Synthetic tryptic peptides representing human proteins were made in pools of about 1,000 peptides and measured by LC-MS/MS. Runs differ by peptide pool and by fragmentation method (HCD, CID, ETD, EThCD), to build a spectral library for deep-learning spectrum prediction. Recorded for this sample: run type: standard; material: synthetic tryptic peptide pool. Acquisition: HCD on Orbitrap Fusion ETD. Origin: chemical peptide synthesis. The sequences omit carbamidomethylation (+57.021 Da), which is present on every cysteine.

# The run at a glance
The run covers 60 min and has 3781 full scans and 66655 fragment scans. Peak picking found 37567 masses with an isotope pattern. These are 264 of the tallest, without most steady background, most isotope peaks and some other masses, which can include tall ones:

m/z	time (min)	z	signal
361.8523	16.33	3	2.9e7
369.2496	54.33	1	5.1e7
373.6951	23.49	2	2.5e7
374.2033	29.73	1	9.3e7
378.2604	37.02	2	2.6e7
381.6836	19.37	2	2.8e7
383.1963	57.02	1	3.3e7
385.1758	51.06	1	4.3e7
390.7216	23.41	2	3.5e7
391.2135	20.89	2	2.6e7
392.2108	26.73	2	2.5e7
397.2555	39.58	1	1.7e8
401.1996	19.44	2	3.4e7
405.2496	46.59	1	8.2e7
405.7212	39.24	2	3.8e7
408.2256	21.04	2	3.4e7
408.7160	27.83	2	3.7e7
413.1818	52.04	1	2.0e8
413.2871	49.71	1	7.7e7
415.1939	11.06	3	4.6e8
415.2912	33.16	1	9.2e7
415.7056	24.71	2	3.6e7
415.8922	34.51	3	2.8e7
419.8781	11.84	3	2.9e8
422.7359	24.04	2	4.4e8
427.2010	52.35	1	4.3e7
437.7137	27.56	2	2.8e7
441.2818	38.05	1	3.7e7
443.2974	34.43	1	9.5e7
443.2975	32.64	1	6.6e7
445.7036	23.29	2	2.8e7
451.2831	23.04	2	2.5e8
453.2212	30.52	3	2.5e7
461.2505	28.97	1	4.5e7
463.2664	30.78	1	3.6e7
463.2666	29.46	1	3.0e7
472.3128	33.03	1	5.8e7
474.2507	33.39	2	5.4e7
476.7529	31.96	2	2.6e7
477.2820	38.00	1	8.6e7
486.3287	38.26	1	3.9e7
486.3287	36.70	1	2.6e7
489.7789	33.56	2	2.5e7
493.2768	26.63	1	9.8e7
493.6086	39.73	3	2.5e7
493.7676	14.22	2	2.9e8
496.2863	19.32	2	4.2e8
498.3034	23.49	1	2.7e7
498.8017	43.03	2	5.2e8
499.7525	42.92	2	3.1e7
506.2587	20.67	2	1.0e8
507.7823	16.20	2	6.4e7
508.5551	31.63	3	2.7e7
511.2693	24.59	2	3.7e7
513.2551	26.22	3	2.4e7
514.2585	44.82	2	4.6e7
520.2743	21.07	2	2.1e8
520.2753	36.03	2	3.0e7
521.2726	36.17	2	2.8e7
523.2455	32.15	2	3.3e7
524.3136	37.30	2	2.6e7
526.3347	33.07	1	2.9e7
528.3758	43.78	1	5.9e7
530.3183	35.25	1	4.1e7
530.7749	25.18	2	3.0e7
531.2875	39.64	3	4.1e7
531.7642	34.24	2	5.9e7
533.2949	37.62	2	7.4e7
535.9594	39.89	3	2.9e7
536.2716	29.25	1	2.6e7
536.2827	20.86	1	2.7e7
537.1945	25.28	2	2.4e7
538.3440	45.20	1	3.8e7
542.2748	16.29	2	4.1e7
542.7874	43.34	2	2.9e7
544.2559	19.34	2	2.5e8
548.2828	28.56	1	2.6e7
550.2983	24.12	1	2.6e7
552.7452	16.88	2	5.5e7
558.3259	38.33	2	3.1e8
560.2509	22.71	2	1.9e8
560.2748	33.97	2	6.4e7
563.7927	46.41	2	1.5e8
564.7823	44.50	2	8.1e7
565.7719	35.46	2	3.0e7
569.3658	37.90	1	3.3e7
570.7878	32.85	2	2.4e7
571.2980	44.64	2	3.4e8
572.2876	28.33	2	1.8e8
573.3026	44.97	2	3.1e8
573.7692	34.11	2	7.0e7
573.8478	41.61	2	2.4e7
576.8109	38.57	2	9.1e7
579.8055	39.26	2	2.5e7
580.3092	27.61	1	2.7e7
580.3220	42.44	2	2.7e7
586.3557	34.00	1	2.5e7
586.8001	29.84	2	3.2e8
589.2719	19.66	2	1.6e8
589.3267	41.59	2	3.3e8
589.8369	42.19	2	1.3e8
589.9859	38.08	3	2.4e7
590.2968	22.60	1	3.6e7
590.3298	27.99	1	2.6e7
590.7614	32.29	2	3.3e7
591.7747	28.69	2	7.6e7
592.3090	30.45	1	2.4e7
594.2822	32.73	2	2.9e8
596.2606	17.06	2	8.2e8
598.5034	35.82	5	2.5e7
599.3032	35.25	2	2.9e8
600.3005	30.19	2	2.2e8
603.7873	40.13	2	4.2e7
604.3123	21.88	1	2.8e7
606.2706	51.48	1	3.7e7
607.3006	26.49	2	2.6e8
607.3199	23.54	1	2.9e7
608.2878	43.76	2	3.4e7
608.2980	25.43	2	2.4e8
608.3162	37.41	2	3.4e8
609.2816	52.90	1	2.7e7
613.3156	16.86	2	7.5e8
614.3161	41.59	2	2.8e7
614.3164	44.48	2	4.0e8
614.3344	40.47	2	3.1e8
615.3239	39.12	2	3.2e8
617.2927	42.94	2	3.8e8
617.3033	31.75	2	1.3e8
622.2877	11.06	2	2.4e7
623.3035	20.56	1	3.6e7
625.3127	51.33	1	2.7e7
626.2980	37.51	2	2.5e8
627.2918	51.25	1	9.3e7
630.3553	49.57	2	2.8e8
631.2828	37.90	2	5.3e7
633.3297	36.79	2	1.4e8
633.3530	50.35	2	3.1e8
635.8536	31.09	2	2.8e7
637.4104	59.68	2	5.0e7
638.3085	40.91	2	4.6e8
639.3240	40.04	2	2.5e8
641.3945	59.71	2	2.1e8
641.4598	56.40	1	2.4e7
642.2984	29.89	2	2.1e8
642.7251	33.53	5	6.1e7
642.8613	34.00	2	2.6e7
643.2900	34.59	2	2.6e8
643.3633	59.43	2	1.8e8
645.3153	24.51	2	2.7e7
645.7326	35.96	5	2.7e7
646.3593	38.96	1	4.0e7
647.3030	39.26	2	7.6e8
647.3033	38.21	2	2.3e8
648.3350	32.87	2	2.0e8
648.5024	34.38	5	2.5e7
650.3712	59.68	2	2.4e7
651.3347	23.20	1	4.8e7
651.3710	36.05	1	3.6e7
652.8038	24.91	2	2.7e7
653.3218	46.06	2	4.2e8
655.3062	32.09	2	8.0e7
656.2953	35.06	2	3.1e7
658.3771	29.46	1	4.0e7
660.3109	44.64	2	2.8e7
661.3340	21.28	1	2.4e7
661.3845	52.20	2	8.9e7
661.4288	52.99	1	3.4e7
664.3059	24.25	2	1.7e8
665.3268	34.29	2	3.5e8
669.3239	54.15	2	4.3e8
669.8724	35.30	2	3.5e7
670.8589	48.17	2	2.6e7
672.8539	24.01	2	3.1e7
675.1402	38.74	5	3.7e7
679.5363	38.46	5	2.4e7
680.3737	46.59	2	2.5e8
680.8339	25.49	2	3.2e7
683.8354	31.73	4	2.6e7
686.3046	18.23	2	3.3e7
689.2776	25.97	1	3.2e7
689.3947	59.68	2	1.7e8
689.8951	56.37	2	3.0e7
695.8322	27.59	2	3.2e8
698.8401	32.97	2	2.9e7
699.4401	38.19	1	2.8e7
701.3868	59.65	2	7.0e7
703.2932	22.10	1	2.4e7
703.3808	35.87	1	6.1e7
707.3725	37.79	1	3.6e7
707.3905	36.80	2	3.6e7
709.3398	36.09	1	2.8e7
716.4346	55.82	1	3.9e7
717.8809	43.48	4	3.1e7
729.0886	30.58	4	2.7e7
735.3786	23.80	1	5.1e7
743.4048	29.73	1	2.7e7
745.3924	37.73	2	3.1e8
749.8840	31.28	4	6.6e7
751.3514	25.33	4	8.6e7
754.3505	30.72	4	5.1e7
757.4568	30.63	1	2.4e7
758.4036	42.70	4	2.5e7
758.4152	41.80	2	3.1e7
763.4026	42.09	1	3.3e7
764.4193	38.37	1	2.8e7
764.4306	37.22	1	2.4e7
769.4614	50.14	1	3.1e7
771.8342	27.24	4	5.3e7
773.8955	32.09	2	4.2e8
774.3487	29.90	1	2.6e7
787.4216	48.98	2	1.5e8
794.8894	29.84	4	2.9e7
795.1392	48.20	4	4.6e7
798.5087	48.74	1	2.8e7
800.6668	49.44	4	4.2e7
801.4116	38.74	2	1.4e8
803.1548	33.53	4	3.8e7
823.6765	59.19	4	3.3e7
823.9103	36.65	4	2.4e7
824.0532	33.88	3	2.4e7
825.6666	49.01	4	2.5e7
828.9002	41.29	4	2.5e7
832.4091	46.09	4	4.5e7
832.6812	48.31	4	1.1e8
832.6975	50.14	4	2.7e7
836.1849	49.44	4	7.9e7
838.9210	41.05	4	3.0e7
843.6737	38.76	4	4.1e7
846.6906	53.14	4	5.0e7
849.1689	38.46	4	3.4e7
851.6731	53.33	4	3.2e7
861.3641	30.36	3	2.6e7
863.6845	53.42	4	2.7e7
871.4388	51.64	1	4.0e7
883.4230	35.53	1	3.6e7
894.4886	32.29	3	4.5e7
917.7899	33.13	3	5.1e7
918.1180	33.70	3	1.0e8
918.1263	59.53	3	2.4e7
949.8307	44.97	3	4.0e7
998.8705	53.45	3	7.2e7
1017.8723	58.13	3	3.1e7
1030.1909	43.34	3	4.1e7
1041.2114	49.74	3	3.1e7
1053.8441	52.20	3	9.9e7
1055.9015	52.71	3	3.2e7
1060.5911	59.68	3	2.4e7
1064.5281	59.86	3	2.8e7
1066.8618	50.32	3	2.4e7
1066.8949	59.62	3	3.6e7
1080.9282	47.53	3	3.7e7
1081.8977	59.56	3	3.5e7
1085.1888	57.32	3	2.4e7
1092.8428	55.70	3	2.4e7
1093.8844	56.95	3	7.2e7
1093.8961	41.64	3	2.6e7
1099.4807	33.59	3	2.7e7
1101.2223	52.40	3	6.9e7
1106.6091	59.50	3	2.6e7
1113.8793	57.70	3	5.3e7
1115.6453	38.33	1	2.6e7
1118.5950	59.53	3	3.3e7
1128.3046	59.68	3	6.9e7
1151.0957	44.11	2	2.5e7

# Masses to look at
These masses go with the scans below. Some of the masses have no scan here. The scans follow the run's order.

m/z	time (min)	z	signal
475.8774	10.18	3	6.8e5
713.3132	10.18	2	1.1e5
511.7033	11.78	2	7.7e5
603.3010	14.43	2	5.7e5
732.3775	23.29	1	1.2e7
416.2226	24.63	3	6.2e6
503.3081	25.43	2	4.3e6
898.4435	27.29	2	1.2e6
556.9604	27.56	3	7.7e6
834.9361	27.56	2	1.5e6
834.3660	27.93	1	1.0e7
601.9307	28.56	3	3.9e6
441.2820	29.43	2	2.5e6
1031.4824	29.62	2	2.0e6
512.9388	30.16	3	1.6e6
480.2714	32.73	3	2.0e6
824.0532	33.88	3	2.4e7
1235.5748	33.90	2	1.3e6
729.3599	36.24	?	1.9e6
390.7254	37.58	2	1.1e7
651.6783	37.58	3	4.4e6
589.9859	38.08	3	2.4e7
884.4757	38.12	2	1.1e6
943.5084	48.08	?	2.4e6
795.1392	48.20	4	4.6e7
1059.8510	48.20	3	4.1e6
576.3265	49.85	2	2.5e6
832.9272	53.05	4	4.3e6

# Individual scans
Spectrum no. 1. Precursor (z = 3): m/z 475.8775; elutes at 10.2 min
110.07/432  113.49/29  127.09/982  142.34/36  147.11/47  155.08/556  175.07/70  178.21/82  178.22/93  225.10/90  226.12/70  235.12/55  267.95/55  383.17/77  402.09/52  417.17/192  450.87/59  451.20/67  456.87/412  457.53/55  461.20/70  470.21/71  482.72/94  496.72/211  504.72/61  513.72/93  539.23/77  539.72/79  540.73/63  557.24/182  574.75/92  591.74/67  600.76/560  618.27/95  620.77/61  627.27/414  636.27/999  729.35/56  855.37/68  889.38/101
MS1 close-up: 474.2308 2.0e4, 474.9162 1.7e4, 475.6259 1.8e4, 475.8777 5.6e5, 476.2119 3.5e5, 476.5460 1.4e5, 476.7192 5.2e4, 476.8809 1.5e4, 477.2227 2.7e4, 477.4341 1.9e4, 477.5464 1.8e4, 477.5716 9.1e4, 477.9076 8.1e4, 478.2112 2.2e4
Fragment ions: 417.17 = y4, 729.35 = y7 +QLA, 889.38 = y8 +C, 513.72 = y9(2+) +H, 557.24 = y10(2+) +S, 600.76 = y11(2+) +S, 636.27 = y12(2+) +A, 456.87 = y13(3+) +P, 155.08 = b2 +GP, 226.12 = b3 +A, 175.07 = y2-H2O, 504.72 = y9-H2O(2+), 591.74 = y11-H2O(2+), 627.27 = y12-H2O(2+), 127.09 = a2, 225.10 = int SH, 383.17 = int ASSH, 110.07 = immonium H
Proposed sequence: GPASSHCQLAHSSS (near certain, 99%)

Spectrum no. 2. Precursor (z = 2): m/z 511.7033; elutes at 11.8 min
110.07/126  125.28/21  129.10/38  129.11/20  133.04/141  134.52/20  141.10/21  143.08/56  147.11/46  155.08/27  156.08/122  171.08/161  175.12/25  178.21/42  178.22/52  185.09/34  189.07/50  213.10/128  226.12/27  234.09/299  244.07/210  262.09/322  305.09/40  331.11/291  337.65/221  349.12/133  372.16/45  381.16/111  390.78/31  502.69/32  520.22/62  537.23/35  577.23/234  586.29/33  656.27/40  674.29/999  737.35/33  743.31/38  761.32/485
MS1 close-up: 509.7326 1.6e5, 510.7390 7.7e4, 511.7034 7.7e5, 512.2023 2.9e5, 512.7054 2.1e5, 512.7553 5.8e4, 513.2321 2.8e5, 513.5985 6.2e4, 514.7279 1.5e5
Fragment ions: 156.08 = y1 +H, 213.10 = y2 +G, 520.22 = y5 +GSY, 577.23 = y6 +G, 674.29 = y7 +P, 337.65 = y7(2+), 761.32 = y8 +S, 381.16 = y8(2+), 262.09 = b2 +CT, 349.12 = b3 +S, 656.27 = y7-H2O, 743.31 = y8-H2O, 372.16 = y8-H2O(2+), 244.07 = b2-H2O, 331.11 = b3-H2O, 133.04 = a1, 234.09 = a2, 502.69 = parent-H2O(2+), 155.08 = int PG, 185.09 = int SP, 110.07 = immonium H
Proposed sequence: CTSPGGSYGH (near certain, 99%)

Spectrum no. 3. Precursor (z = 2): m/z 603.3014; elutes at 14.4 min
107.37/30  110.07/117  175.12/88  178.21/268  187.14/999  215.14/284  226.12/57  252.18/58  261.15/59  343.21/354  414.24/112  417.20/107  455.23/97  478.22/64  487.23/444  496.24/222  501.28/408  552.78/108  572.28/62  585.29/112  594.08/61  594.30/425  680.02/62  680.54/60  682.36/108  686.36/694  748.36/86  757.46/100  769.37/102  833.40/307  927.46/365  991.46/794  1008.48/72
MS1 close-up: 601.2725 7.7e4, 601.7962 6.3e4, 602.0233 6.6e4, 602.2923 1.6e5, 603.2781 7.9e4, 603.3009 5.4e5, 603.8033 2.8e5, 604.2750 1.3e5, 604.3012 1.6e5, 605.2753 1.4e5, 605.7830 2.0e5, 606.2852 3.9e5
Fragment ions: 175.12 = y1 +R, 343.21 = y3 +PA, 414.24 = y4 +A, 501.28 = y5 +S, 686.36 = y7 +GQ, 833.40 = y8 +M(+15.99), 417.20 = y8(2+), 991.46 = y10 +GT, 496.24 = y10(2+), 552.78 = y11(2+) +L, 215.14 = b2 +TL, 927.46 = y10-CH4SO, 487.23 = y10-H2O(2+), 187.14 = a2, 594.30 = parent-H2O(2+)
Proposed sequence: TLGTM(+15.99)GQSAPAR (near certain, 99%)

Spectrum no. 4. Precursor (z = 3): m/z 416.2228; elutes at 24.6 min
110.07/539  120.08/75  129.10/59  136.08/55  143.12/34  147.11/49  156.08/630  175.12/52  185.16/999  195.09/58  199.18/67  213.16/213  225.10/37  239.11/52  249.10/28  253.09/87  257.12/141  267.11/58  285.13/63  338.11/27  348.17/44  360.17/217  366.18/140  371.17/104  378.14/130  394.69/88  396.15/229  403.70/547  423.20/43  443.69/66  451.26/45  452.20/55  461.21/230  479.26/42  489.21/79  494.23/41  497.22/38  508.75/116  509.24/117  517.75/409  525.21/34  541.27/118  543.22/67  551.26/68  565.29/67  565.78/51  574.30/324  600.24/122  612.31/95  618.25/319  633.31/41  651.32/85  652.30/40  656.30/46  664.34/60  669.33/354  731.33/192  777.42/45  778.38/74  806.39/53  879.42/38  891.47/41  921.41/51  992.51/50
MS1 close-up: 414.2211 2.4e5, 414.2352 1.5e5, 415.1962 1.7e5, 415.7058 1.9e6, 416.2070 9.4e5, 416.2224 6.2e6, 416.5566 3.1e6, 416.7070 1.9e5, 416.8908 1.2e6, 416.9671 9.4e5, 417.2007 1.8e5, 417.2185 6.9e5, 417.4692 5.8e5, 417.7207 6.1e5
Fragment ions: 156.08 = y1 +H, 257.12 = y2 +T, 371.17 = y3 +N, 541.27 = y5 +GI, 612.31 = y6 +A, 669.33 = y7 +G, 806.39 = y8 +H, 403.70 = y8(2+), 921.41 = y9 +D, 461.21 = y9(2+), 517.75 = y10(2+) +L, 574.30 = y11(2+) +L, 213.16 = b2 +VL, 239.11 = y2-H2O, 651.32 = y7-H2O, 652.30 = y7-NH3, 394.69 = y8-H2O(2+), 452.20 = y9-H2O(2+), 508.75 = y10-H2O(2+), 509.24 = y10-NH3(2+), 565.29 = y11-H2O(2+), 565.78 = y11-NH3(2+), 185.16 = a2, 195.09 = int HG, 225.10 = int DH-CO, 253.09 = int DH, 366.18 = int LDH, 423.20 = int LDHG, 479.26 = int LLDH, 110.07 = immonium H
Proposed sequence: VLLDHGAGINTH (near certain, 99%)

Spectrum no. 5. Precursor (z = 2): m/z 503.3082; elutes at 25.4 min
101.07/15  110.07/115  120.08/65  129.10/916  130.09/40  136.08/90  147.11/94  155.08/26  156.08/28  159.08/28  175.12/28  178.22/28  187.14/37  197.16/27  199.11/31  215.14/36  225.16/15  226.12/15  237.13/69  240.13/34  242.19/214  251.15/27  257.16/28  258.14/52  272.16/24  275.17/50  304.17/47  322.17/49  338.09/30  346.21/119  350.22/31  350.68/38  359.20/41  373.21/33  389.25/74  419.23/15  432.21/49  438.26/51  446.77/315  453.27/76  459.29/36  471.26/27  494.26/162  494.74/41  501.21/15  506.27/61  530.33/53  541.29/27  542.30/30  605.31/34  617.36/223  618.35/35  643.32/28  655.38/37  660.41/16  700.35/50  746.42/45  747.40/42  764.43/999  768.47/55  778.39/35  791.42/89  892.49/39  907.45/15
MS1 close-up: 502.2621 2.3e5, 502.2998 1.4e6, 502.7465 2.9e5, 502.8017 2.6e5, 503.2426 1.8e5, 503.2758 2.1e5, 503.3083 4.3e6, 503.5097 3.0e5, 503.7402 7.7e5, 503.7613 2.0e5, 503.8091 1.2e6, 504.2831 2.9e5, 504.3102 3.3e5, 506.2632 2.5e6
Fragment ions: 147.11 = y1 +K, 275.17 = y2 +Q, 346.21 = y3 +A, 459.29 = y4 +I, 530.33 = y5 +A, 617.36 = y6 +S, 764.43 = y7 +F, 446.77 = y8(2+) +K, 242.19 = b2 +LK, 389.25 = b3 +F, 660.41 = b6 +SAI, 129.10 = y1-H2O, 130.09 = y1-NH3, 257.16 = y2-H2O, 258.14 = y2-NH3, 746.42 = y7-H2O, 747.40 = y7-NH3, 438.26 = y8-NH3(2+), 225.16 = b2-NH3, 159.08 = int SA, 272.16 = int SAI, 419.23 = int FSAI, 101.07 = immonium Q, 120.08 = immonium F
Proposed sequence: LKFSAIAQK (near certain, 99%)

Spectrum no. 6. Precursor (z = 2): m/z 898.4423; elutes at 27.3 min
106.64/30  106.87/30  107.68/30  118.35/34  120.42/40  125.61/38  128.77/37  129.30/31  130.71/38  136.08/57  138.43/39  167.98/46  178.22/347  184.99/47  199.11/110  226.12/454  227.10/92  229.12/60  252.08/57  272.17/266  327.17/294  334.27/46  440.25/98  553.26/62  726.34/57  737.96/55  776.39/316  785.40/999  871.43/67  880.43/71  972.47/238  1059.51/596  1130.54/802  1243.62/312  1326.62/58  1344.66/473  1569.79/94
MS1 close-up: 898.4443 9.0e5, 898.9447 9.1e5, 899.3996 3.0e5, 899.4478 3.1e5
Fragment ions: 272.17 = y2 +PR, 871.43 = y7, 972.47 = y8 +T, 1059.51 = y9 +S, 1130.54 = y10 +A, 1243.62 = y11 +L, 1344.66 = y12 +T, 1569.79 = y14 +PQ, 785.40 = y14(2+), 227.10 = b2 +PE, 553.26 = b5 +PQT, 776.39 = y14-H2O(2+), 199.11 = a2, 226.12 = int PQ, 229.12 = int EV, 327.17 = int PQT, 440.25 = int PQTL
Proposed sequence: PEPQTLASTEQNEVPR (near certain, 99%)

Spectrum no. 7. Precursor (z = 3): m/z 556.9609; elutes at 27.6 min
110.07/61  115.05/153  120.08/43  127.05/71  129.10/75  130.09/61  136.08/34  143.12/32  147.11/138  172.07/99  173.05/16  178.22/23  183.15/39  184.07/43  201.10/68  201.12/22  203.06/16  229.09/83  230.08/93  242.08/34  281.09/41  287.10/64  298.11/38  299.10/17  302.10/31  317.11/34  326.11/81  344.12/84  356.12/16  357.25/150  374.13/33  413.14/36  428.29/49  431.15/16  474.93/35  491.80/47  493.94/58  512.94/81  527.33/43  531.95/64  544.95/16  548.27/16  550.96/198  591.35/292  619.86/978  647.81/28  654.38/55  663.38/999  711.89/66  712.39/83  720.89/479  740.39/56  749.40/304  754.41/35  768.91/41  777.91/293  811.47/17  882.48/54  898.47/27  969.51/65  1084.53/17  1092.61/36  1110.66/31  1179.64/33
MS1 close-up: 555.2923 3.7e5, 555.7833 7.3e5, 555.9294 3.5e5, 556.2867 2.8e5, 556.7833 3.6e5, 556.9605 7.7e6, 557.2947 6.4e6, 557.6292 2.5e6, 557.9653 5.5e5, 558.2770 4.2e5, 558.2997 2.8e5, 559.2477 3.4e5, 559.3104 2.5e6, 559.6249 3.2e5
Fragment ions: 147.11 = y1 +K, 357.25 = y3 +PI, 428.29 = y4 +A, 491.80 = y9(2+), 527.33 = y10(2+) +A, 1110.66 = y11 +G, 591.35 = y12(2+) +A, 619.86 = y13(2+) +G, 663.38 = y14(2+) +S, 720.89 = y15(2+) +D, 749.40 = y16(2+) +G, 777.91 = y17(2+) +G, 115.05 = b2 +GG, 172.07 = b3 +G, 229.09 = b4 +G, 344.12 = b5 +D, 431.15 = b6 +S, 129.10 = y1-H2O, 130.09 = y1-NH3, 654.38 = y14-H2O(2+), 711.89 = y15-H2O(2+), 768.91 = y17-H2O(2+), 326.11 = b5-H2O, 413.14 = b6-H2O, 647.81 = b16-H2O(2+), 201.10 = a4, 550.96 = parent-H2O(3+), 173.05 = int GD, 203.06 = int DS, 230.08 = int GGD, 287.10 = int GGGD, 317.11 = int GGDS, 712.39 = y15-H2O(2+) isotope
Proposed sequence: GGGGDSGAGALERGVAPIK (near certain, 99%)

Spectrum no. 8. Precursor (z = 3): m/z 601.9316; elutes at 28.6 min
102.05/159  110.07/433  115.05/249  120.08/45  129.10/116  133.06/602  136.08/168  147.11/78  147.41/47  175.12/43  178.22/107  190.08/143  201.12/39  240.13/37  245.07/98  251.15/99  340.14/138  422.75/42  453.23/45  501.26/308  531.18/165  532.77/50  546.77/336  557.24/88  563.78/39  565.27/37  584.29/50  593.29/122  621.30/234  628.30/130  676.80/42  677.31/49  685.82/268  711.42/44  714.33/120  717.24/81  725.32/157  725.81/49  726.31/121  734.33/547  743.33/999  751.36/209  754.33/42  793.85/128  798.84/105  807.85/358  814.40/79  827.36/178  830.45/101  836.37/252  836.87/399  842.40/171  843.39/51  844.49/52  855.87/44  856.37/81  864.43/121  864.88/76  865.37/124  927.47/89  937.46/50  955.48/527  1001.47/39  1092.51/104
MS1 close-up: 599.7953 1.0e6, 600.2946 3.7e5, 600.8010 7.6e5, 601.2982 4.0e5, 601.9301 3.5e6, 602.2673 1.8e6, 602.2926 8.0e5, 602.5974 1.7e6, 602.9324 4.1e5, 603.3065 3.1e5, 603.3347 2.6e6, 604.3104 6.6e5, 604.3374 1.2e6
Fragment ions: 133.06 = y2 +GG, 190.08 = y3 +G, 245.07 = b2 +ED, 743.33 = b6, 842.40 = b7 +V, 955.48 = b8 +I, 1092.51 = b9 +H, 546.77 = b9(2+), 628.30 = b10(2+) +Y, 685.82 = b11(2+) +D, 807.85 = b13(2+) +DE, 836.37 = b14(2+) +G, 864.88 = b15(2+) +G, 115.05 = y2-H2O, 340.14 = b3-H2O, 725.32 = b6-H2O, 726.31 = b6-NH3, 937.46 = b8-H2O, 676.80 = b11-H2O(2+), 677.31 = b11-NH3(2+), 734.33 = b12-H2O(2+), 798.84 = b13-H2O(2+), 827.36 = b14-H2O(2+), 855.87 = b15-H2O(2+), 856.37 = b15-NH3(2+), 102.05 = a1, 814.40 = a7, 251.15 = int IH, 531.18 = int HYDD, 110.07 = immonium H, 136.08 = immonium Y, 836.87 = b14(2+) isotope, 865.37 = b15(2+) isotope
Proposed sequence: EDIRDNVIHYDDEGGG (near certain, 99%)

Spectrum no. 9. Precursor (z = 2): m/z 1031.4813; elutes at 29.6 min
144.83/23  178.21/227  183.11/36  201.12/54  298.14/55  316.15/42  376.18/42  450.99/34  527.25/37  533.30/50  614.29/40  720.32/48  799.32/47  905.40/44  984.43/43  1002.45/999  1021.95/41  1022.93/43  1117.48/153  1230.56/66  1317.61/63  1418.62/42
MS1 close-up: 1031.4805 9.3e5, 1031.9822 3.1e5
Fragment ions: 376.18 = y4, 720.32 = y7 +SQE, 905.40 = y9 +GQ, 1002.45 = y10 +P, 1117.48 = y11 +D, 1230.56 = y12 +L, 1317.61 = y13 +S, 1418.62 = y14 +T, 316.15 = b3 +EVS, 984.43 = y10-H2O, 298.14 = b3-H2O, 201.12 = a2
Proposed sequence: EVSLSQTSLDPGQSQEGDGK (very likely, 90%)

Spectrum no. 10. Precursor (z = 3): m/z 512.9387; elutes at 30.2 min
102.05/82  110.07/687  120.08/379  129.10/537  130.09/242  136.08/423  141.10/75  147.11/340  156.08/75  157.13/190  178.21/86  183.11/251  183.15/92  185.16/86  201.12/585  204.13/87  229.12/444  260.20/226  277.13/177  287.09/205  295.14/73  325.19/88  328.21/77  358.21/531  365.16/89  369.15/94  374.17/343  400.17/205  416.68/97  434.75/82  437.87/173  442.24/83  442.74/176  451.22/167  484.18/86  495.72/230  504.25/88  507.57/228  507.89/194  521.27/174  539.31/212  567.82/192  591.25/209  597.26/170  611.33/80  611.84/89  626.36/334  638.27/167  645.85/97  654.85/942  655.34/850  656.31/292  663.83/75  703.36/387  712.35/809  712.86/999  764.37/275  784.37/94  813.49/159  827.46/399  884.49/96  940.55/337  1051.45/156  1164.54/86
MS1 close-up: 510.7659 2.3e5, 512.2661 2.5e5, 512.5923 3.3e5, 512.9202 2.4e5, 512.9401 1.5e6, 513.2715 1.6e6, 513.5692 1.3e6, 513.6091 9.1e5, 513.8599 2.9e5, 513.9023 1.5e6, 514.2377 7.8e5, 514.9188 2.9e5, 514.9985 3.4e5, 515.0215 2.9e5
Fragment ions: 147.11 = y1 +K, 260.20 = y2 +L, 328.21 = y7(2+), 827.46 = y9 +DG, 940.55 = y10 +L, 539.31 = y11(2+) +H, 567.82 = y12(2+) +G, 611.33 = y13(2+) +S, 654.85 = y14(2+) +S, 229.12 = b2 +LD, 597.26 = b6, 1164.54 = b13, 129.10 = y1-H2O, 130.09 = y1-NH3, 645.85 = y14-H2O(2+), 703.36 = y15-H2O(2+), 201.12 = a2, 369.15 = int SSGH, 110.07 = immonium H, 611.84 = y13(2+) isotope, 655.34 = y14(2+) isotope
Proposed sequence: LDSSGHLDGPGGAILK (near certain, 99%)

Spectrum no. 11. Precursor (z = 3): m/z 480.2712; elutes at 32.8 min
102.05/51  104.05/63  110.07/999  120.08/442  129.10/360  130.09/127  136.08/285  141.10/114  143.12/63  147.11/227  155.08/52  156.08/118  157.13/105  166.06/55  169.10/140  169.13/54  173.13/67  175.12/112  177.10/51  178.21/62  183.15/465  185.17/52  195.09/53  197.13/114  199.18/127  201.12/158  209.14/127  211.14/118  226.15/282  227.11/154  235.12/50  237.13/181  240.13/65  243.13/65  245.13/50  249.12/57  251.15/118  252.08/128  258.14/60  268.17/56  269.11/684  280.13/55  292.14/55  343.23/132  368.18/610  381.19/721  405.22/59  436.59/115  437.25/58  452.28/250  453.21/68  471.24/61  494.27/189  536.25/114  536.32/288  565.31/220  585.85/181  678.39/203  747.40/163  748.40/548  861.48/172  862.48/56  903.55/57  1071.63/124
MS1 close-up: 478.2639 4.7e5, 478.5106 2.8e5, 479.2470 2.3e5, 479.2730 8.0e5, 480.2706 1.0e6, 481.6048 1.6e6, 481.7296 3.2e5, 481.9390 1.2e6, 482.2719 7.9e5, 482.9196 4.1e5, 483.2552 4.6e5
Fragment ions: 227.11 = y2 +HA, 381.19 = y4 +PG, 494.27 = y5 +L, 565.31 = y6 +A, 678.39 = y7 +L, 903.55 = y9 +PK, 452.28 = y9(2+), 1071.63 = y11 +PA, 536.32 = y11(2+), 585.85 = y12(2+) +V, 436.59 = y13(3+) +H, 269.11 = b2 +MH, 368.18 = b3 +V, 141.10 = int PA-CO, 155.08 = int PG, 169.10 = int PA, 169.13 = int VP-CO, 183.15 = int LP-CO, 195.09 = int GH, 197.13 = int VP, 209.14 = int HV-CO, 211.14 = int LP, 226.15 = int PK, 237.13 = int HV, 268.17 = int VPA, 292.14 = int PGH, 405.22 = int HVPA, 104.05 = immonium M, 110.07 = immonium H
Proposed sequence: MHVPAPKLALPGHA (near certain, 99%)

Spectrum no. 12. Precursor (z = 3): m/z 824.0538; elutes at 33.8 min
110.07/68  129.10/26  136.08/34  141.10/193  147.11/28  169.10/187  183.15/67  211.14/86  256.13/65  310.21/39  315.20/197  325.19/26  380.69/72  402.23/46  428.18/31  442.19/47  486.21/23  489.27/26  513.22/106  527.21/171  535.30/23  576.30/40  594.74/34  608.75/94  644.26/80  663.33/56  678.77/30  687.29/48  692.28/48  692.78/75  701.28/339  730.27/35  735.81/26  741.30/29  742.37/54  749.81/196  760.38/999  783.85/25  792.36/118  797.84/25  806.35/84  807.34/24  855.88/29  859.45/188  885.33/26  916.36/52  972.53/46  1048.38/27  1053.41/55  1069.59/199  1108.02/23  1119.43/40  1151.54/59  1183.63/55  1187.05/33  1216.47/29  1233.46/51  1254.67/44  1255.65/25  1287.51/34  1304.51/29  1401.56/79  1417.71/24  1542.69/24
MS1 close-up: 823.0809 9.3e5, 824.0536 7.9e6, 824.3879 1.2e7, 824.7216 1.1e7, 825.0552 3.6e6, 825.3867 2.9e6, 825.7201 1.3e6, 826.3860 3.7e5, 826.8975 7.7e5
Fragment ions: 147.11 = y1 +K, 315.20 = y3 +PA, 402.23 = y4 +S, 489.27 = y5 +S, 576.30 = y6 +S, 663.33 = y7 +S, 760.38 = y8 +P, 380.69 = y8(2+), 859.45 = y9 +V, 972.53 = y10 +L, 1069.59 = y11 +P, 535.30 = y11(2+), 1183.63 = y12 +N, 1254.67 = y13 +A, 1108.02 = y20(2+), 1151.54 = y21(2+) +S, 1187.05 = y22(2+) +A, 169.10 = b2 +PA, 256.13 = b3 +S, 442.19 = b5 +GE, 916.36 = b8 +CQW, 1053.41 = b9 +H, 527.21 = b9(2+), 1216.47 = b10 +Y, 608.75 = b10(2+), 1287.51 = b11 +A, 644.26 = b11(2+), 1401.56 = b12 +N, 701.28 = b12(2+), 749.81 = b13(2+) +P, 806.35 = b14(2+) +L, 855.88 = b15(2+) +V, 129.10 = y1-H2O, 742.37 = y8-H2O, 692.28 = b12-H2O(2+), 692.78 = b12-NH3(2+), 741.30 = b13-NH3(2+), 797.84 = b14-NH3(2+), 141.10 = a2, 183.15 = int PL-CO, 211.14 = int PL, 310.21 = int PLV, 325.19 = int NPL, 486.21 = int HYAN, 110.07 = immonium H, 136.08 = immonium Y
Proposed sequence: PASGECQWHYANPLVPSSSSPAK (near certain, 99%)

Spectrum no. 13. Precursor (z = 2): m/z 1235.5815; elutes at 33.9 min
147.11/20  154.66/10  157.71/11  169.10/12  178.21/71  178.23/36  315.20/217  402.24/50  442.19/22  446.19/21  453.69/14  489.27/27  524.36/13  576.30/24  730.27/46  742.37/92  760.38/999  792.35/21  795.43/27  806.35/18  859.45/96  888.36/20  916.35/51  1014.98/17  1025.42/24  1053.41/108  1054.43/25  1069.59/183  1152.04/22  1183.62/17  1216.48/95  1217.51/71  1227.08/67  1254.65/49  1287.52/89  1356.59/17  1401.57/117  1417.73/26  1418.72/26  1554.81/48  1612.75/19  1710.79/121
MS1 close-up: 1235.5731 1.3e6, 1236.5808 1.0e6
Same neutral mass as scan 12, at another charge and at about the same time. The peaks in common include that scan's y4, y5, y6, y8, y9, y11, y12 and y13.
Fragment ions: 147.11 = y1 +K, 315.20 = y3 +PA, 402.24 = y4 +S, 489.27 = y5 +S, 576.30 = y6 +S, 760.38 = y8 +PS, 859.45 = y9 +V, 1069.59 = y11 +PL, 1183.62 = y12 +N, 1254.65 = y13 +A, 1417.73 = y14 +Y, 1554.81 = y15 +H, 1014.98 = y18(2+) +CQW, 169.10 = b2 +PA, 442.19 = b5 +SGE, 730.27 = b7 +CQ, 916.35 = b8 +W, 1053.41 = b9 +H, 1216.48 = b10 +Y, 1287.52 = b11 +A, 1401.57 = b12 +N, 806.35 = b14(2+) +PL, 1710.79 = b15 +V, 742.37 = y8-H2O, 888.36 = a8, 1025.42 = a9, 1227.08 = parent-NH3(2+), 446.19 = int PSSSS, 1054.43 = b9 isotope, 1418.72 = y14 isotope
Proposed sequence: PASGECQWHYANPLVPSSSSPAK (near certain, 99%)

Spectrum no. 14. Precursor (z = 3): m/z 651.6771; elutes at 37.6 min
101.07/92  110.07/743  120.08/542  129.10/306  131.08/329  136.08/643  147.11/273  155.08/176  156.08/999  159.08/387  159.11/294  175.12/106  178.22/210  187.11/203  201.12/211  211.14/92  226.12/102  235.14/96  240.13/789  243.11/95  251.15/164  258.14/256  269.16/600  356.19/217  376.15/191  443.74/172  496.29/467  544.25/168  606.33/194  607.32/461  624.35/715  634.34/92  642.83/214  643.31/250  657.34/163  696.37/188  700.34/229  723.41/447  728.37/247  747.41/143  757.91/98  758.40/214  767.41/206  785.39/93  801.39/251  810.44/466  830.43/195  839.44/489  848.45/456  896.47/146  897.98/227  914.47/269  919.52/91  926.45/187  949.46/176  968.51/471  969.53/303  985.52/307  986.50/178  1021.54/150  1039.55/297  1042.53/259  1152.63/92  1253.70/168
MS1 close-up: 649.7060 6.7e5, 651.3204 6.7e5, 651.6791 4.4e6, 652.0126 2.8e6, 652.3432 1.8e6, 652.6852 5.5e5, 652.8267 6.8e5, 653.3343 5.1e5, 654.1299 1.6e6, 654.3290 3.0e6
Fragment ions: 156.08 = y1 +H, 269.16 = y2 +L, 496.29 = y4 +NI, 624.35 = y5 +Q, 723.41 = y6 +V, 810.44 = y7 +S, 968.51 = y9 +GT, 1039.55 = y10 +A, 1152.63 = y11 +L, 1253.70 = y12 +T, 848.45 = y16(2+), 897.98 = y17(2+) +V, 159.08 = b2 +AS, 258.14 = b3 +V, 700.34 = b7, 801.39 = b8 +T, 914.47 = b9 +L, 985.52 = b10 +A, 1042.53 = b11 +G, 251.15 = y2-H2O, 607.32 = y5-NH3, 1021.54 = y10-H2O, 757.91 = y15-H2O(2+), 758.40 = y15-NH3(2+), 839.44 = y16-H2O(2+), 240.13 = b3-H2O, 896.47 = b9-H2O, 131.08 = a2, 159.11 = int SV-CO, 187.11 = int SV, 243.11 = int QN, 356.19 = int QNI, 101.07 = immonium Q, 110.07 = immonium H, 136.08 = immonium Y, 969.53 = y9 isotope, 986.50 = b10 isotope
Proposed sequence: ASVYAAHTLAGTSVQNILH (near certain, 99%)

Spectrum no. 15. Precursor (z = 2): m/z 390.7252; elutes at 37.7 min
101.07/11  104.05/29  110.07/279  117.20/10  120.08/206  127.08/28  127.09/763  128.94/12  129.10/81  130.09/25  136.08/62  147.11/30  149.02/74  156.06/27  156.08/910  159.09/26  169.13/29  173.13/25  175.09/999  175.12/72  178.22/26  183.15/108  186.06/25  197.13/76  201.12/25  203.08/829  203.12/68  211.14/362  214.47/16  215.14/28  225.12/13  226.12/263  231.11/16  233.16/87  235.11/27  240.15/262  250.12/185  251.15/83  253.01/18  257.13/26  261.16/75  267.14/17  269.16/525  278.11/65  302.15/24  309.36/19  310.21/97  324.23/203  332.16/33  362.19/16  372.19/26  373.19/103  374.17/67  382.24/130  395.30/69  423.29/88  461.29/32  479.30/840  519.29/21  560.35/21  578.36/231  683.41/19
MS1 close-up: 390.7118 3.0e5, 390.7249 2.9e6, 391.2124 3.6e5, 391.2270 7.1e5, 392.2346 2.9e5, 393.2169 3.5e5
Fragment ions: 156.08 = y1 +H, 269.16 = y2 +L, 382.24 = y3 +L, 479.30 = y4 +P, 240.15 = y4(2+), 578.36 = y5 +V, 203.08 = b2 +AM, 302.15 = b3 +V, 251.15 = y2-H2O, 461.29 = y4-H2O, 175.09 = a2, 169.13 = int VP-CO, 183.15 = int PL-CO, 197.13 = int VP, 203.12 = int MV-CO, 211.14 = int PL, 231.11 = int MV, 310.21 = int VPL, 324.23 = int PLL, 423.29 = int VPLL, 104.05 = immonium M, 110.07 = immonium H
Proposed sequence: AMVPLLH (near certain, 99%)

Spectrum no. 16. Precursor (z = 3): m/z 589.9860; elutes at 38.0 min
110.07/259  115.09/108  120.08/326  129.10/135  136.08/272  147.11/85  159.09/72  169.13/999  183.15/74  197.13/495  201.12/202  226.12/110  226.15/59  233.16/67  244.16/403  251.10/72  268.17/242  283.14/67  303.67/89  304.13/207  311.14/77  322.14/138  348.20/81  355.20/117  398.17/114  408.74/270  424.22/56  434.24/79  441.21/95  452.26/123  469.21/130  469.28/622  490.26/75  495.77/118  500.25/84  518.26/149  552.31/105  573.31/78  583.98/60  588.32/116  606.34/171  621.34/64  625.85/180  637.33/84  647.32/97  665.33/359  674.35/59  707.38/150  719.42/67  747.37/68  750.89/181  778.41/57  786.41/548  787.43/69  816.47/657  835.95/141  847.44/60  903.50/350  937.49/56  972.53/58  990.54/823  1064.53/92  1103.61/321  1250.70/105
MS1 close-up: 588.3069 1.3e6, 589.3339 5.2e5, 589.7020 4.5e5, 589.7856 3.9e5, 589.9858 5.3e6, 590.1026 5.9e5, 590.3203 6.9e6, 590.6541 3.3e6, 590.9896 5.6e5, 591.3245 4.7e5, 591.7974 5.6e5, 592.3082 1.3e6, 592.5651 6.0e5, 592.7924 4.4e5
Fragment ions: 147.11 = y1 +K, 244.16 = y2 +P, 469.28 = y4 +PQ, 606.34 = y5 +H, 303.67 = y5(2+), 719.42 = y6 +L, 816.47 = y7 +P, 408.74 = y7(2+), 903.50 = y8 +S, 452.26 = y8(2+), 990.54 = y9 +S, 495.77 = y9(2+), 1103.61 = y10 +L, 552.31 = y10(2+), 1250.70 = y11 +F, 625.85 = y11(2+), 707.38 = y12(2+) +Y, 750.89 = y13(2+) +S, 786.41 = y14(2+) +A, 835.95 = y15(2+) +V, 197.13 = b2 +PV, 268.17 = b3 +A, 355.20 = b4 +S, 518.26 = b5 +Y, 665.33 = b6 +F, 778.41 = b7 +L, 129.10 = y1-H2O, 226.15 = y2-H2O, 972.53 = y9-H2O, 500.25 = b5-H2O, 647.32 = b6-H2O, 847.44 = b8-H2O, 169.13 = a2, 490.26 = a5, 637.33 = a6, 583.98 = parent-H2O(3+), 201.12 = int LS, 226.12 = int PQ, 251.10 = int SY, 283.14 = int YF-CO, 304.13 = int ASY-H2O, 311.14 = int YF, 322.14 = int ASY, 348.20 = int PLH, 398.17 = int SYF, 424.22 = int YFL, 469.21 = int ASYF, 573.31 = int PLHPQ, 110.07 = immonium H, 120.08 = immonium F, 136.08 = immonium Y
Proposed sequence: PVASYFLSSPLHPQPK (near certain, 99%)

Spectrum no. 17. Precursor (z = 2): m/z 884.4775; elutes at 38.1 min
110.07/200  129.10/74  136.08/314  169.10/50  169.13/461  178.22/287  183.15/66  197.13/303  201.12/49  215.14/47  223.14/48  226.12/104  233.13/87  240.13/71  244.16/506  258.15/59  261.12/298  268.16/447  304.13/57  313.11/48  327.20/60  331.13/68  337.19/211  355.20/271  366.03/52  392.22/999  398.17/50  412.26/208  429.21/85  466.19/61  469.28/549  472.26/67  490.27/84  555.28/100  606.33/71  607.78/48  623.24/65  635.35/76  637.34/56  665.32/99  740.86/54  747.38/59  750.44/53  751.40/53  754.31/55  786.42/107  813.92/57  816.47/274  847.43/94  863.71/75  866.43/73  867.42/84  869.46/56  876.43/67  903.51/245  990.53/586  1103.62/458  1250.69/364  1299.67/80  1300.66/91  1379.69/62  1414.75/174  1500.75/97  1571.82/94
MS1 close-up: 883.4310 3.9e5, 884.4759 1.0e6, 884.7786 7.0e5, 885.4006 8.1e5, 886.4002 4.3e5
Same neutral mass as scan 16, in a different charge state and at about the same time. The peaks in common include that scan's y4, y5, y7, y8, y9, y10, y11 and y14(2+).
Fragment ions: 244.16 = y2 +PK, 469.28 = y4 +PQ, 606.33 = y5 +H, 816.47 = y7 +PL, 903.51 = y8 +S, 990.53 = y9 +S, 1103.62 = y10 +L, 1250.69 = y11 +F, 1571.82 = y14 +ASY, 786.42 = y14(2+), 197.13 = b2 +PV, 268.16 = b3 +A, 355.20 = b4 +S, 665.32 = b6 +YF, 1299.67 = b12, 129.10 = y1-H2O, 337.19 = b4-H2O, 847.43 = b8-H2O, 169.13 = a2, 327.20 = a4, 637.34 = a6, 201.12 = int LS, 226.12 = int PQ, 240.13 = int VAS-H2O, 258.15 = int VAS, 398.17 = int SYF, 110.07 = immonium H, 136.08 = immonium Y, 1300.66 = b12 isotope
Proposed sequence: PVASYFLSSPLHPQPK (near certain, 99%)

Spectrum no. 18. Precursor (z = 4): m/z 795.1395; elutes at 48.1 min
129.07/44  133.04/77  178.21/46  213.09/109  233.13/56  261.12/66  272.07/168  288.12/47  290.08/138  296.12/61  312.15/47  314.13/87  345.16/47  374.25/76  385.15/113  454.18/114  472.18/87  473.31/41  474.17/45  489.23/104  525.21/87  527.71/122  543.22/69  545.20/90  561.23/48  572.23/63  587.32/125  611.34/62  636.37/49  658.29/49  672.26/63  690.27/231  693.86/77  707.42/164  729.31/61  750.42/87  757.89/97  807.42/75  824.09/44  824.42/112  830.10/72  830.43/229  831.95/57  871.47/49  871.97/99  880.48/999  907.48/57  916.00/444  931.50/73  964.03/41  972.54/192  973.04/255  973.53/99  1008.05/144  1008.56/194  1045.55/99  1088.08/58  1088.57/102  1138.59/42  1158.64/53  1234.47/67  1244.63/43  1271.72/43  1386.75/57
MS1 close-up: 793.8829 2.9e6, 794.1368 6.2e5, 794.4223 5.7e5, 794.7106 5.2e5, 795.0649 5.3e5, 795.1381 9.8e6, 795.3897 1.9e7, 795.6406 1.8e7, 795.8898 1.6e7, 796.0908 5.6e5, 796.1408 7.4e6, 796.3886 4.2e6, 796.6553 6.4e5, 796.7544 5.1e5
Fragment ions: 473.31 = y4, 707.42 = y6 +PH, 1045.55 = y9 +NHS, 1158.64 = y10 +L, 1271.72 = y11 +L, 636.37 = y11(2+), 1386.75 = y12 +D, 750.42 = y13(2+) +L, 831.95 = y14(2+) +Y, 880.48 = y15(2+) +P, 587.32 = y15(3+), 916.00 = y16(2+) +A, 972.54 = y17(2+) +L, 1008.05 = y18(2+) +A, 1088.08 = y19(2+) +C, 1138.59 = y20(2+) +T, 1244.63 = y22(2+) +PD, 830.10 = y22(3+), 290.08 = b2 +EC, 561.23 = b5 +LSA, 690.27 = b6 +E, 1234.47 = b11, 871.47 = y15-H2O(2+), 871.97 = y15-NH3(2+), 907.48 = y16-NH3(2+), 964.03 = y17-NH3(2+), 272.07 = b2-H2O, 385.15 = b3-H2O, 472.18 = b4-H2O, 543.22 = b5-H2O, 672.26 = b6-H2O, 213.09 = int PD, 233.13 = int PY-CO, 261.12 = int PY, 288.12 = int SAE, 296.12 = int PDT-H2O, 314.13 = int PDT, 345.16 = int CAL, 474.17 = int PDTC, 489.23 = int PYLD, 545.20 = int PDTCA, 658.29 = int PDTCAL, 133.04 = immonium C(cam), 973.04 = y17(2+) isotope, 973.53 = y17(2+) 2nd isotope, 1008.56 = y18(2+) isotope, 1088.57 = y19(2+) isotope
Proposed sequence: ECLSAEPDTCALAPYLDLLNHSPHVQVK (near certain, 99%)

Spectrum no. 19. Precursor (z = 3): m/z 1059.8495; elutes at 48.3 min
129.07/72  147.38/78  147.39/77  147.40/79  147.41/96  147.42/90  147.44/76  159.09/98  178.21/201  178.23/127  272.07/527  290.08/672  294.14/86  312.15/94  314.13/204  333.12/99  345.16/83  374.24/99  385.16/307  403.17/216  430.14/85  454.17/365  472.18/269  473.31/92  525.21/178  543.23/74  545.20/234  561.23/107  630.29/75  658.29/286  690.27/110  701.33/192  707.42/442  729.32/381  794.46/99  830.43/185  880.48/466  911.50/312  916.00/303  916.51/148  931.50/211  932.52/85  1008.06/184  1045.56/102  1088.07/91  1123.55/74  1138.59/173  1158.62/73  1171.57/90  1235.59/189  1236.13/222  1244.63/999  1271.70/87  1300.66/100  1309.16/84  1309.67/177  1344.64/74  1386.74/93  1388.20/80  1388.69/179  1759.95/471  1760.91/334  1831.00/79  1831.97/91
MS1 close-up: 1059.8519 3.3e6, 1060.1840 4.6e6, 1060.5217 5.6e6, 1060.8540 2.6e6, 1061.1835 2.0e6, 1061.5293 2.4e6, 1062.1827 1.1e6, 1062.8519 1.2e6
The same neutral mass as scan 18, at another charge and at about the same time. Shared peaks include scan 18's y11, y12, y15(2+), y16(2+), y18(2+), y19(2+), y20(2+) and y22(2+).
Fragment ions: 374.24 = y3 +QVK, 473.31 = y4 +V, 707.42 = y6 +PH, 794.46 = y7 +S, 931.50 = y8 +H, 1045.56 = y9 +N, 1158.62 = y10 +L, 1271.70 = y11 +L, 1386.74 = y12 +D, 1759.95 = y15 +PYL, 880.48 = y15(2+), 1831.00 = y16 +A, 916.00 = y16(2+), 1008.06 = y18(2+) +AL, 1088.07 = y19(2+) +C, 1138.59 = y20(2+) +T, 1244.63 = y22(2+) +PD, 1309.16 = y23(2+) +E, 1388.20 = y25(2+) +SA, 290.08 = b2 +EC, 403.17 = b3 +L, 561.23 = b5 +SA, 690.27 = b6 +E, 1236.13 = y22-NH3(2+), 1300.66 = y23-NH3(2+), 272.07 = b2-H2O, 385.16 = b3-H2O, 472.18 = b4-H2O, 543.23 = b5-H2O, 314.13 = int PDT, 333.12 = int TCA, 345.16 = int CAL, 545.20 = int PDTCA, 658.29 = int PDTCAL, 916.51 = y16(2+) isotope, 932.52 = y8 isotope, 1309.67 = y23(2+) isotope, 1388.69 = y25(2+) isotope
Proposed sequence: ECLSAEPDTCALAPYLDLLNHSPHVQVK (near certain, 99%)

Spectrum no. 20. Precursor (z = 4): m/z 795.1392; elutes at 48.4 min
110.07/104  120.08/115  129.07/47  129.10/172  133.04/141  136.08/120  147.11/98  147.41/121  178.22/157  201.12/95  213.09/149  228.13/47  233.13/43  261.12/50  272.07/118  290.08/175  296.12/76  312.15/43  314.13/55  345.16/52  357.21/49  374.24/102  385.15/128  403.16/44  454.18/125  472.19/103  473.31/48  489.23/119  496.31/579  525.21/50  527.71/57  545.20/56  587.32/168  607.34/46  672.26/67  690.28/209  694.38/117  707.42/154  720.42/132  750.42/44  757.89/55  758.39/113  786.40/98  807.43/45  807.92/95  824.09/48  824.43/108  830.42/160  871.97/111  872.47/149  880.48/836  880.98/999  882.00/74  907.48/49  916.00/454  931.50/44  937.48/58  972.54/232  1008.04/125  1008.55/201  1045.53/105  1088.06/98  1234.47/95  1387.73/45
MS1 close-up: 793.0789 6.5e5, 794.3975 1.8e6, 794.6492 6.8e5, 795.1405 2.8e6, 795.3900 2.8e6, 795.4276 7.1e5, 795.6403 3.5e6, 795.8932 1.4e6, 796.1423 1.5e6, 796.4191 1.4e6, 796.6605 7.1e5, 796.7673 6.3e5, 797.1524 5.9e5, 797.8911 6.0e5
The same neutral mass as scan 19, in a different charge state and at about the same time. The peaks in common include that scan's y3, y4, y6, y8, y15(2+), y16(2+), y18(2+) and y19(2+).
Fragment ions: 147.11 = y1 +K, 374.24 = y3 +QV, 473.31 = y4 +V, 707.42 = y6 +PH, 931.50 = y8 +HS, 750.42 = y13(2+), 880.48 = y15(2+) +PY, 587.32 = y15(3+), 916.00 = y16(2+) +A, 972.54 = y17(2+) +L, 1008.04 = y18(2+) +A, 1088.06 = y19(2+) +C, 290.08 = b2 +EC, 403.16 = b3 +L, 690.28 = b6 +SAE, 1234.47 = b11, 129.10 = y1-H2O, 357.21 = y3-NH3, 871.97 = y15-NH3(2+), 907.48 = y16-NH3(2+), 272.07 = b2-H2O, 385.15 = b3-H2O, 472.19 = b4-H2O, 672.26 = b6-H2O, 201.12 = int LS, 213.09 = int PD, 228.13 = int LN, 233.13 = int PY-CO, 261.12 = int PY, 296.12 = int PDT-H2O, 314.13 = int PDT, 345.16 = int CAL, 489.23 = int PYLD, 545.20 = int PDTCA, 110.07 = immonium H, 133.04 = immonium C(cam), 136.08 = immonium Y, 872.47 = y15-NH3(2+) isotope, 880.98 = y15(2+) isotope, 1008.55 = y18(2+) isotope
Proposed sequence: ECLSAEPDTCALAPYLDLLNHSPHVQVK (near certain, 99%)

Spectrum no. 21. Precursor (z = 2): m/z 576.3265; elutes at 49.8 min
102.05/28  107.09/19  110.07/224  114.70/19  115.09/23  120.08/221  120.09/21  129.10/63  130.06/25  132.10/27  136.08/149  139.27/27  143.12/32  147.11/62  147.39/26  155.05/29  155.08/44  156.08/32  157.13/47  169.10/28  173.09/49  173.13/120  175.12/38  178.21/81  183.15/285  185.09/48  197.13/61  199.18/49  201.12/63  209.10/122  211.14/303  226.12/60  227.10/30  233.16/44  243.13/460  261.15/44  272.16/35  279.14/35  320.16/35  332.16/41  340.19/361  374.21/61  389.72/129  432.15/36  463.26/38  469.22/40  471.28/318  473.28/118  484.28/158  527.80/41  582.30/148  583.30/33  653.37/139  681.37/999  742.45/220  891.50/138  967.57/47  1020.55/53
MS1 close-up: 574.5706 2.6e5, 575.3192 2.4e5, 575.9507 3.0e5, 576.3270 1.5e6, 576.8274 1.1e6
Fragment ions: 132.10 = y1 +L, 261.15 = y2 +E, 471.28 = y4 +PI, 209.10 = b2 +HA, 469.22 = b4 +PY, 582.30 = b5 +L, 681.37 = b6 +V, 389.72 = b7(2+) +P, 891.50 = b8 +I, 1020.55 = b9 +E, 243.13 = y2-H2O, 653.37 = a6, 169.10 = int AP, 183.15 = int PI-CO, 197.13 = int VP, 211.14 = int PI, 332.16 = int APY, 340.19 = int PIE, 374.21 = int PYL, 473.28 = int PYLV, 102.05 = immonium E, 110.07 = immonium H, 136.08 = immonium Y, 583.30 = b5 isotope
Proposed sequence: HAPYLVPIEL (near certain, 99%)

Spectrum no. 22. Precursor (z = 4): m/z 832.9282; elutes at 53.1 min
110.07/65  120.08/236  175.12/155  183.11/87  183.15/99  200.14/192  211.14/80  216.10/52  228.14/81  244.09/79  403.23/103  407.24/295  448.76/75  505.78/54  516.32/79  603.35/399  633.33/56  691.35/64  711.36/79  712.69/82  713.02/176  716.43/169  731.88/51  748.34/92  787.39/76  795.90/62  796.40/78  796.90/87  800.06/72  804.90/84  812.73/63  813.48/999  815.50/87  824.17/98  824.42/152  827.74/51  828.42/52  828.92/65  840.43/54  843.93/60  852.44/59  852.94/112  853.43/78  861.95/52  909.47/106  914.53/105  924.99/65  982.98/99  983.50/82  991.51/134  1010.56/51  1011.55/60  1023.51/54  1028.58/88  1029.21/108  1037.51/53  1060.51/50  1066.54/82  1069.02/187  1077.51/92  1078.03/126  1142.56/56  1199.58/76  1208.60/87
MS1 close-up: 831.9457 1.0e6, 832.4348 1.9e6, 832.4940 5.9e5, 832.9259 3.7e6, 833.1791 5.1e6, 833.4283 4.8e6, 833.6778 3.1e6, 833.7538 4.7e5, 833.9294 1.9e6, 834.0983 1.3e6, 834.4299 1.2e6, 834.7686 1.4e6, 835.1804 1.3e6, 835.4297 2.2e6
Fragment ions: 175.12 = y1 +R, 403.23 = y3 +LD, 516.32 = y4 +I, 603.35 = y5 +S, 716.43 = y6 +L, 813.48 = y7 +P, 407.24 = y7(2+), 914.53 = y8 +T, 1028.58 = y9 +N, 1023.51 = y18(2+), 228.14 = b2 +QV, 804.90 = b14(2+), 991.51 = b17(2+) +LIM(+15.99), 448.76 = y8-H2O(2+), 1010.56 = y9-H2O, 1011.55 = y9-NH3, 505.78 = y9-H2O(2+), 633.33 = b11-H2O(2+), 795.90 = b14-H2O(2+), 796.40 = b14-NH3(2+), 852.44 = b15-H2O(2+), 852.94 = b15-NH3(2+), 1069.02 = b19-NH3(2+), 1142.56 = b20-NH3(2+), 1199.58 = b21-NH3(2+), 200.14 = a2, 828.42 = parent-H2O(4+), 183.15 = int PL-CO, 211.14 = int PL, 216.10 = int NT, 110.07 = immonium H, 120.08 = immonium F, 796.90 = b14-NH3(2+) isotope, 853.43 = b15-NH3(2+) isotope
Proposed sequence: QVLSDLQRDLDSHTLIM(+15.99)GDFNTPLSILDR (very likely, 90%)

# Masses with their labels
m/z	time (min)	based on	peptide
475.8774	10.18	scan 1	GPASSHCQLAHSSS
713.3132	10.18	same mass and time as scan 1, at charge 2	GPASSHCQLAHSSS
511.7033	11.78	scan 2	CTSPGGSYGH
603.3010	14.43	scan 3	TLGTM(+15.99)GQSAPAR
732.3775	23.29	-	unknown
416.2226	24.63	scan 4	VLLDHGAGINTH
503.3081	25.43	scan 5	LKFSAIAQK
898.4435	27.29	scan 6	PEPQTLASTEQNEVPR
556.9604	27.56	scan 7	GGGGDSGAGALERGVAPIK
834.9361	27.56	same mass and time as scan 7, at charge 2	GGGGDSGAGALERGVAPIK
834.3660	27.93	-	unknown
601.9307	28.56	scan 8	EDIRDNVIHYDDEGGG
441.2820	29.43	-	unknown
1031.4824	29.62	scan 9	EVSLSQTSLDPGQSQEGDGK
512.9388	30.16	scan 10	LDSSGHLDGPGGAILK
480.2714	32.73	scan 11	MHVPAPKLALPGHA
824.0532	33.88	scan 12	PASGECQWHYANPLVPSSSSPAK
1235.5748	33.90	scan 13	PASGECQWHYANPLVPSSSSPAK
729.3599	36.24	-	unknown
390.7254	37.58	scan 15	AMVPLLH
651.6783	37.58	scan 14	ASVYAAHTLAGTSVQNILH
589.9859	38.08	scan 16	PVASYFLSSPLHPQPK
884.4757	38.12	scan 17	PVASYFLSSPLHPQPK
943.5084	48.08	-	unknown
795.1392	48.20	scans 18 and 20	ECLSAEPDTCALAPYLDLLNHSPHVQVK
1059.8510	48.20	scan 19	ECLSAEPDTCALAPYLDLLNHSPHVQVK
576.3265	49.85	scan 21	HAPYLVPIEL
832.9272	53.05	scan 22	QVLSDLQRDLDSHTLIM(+15.99)GDFNTPLSILDR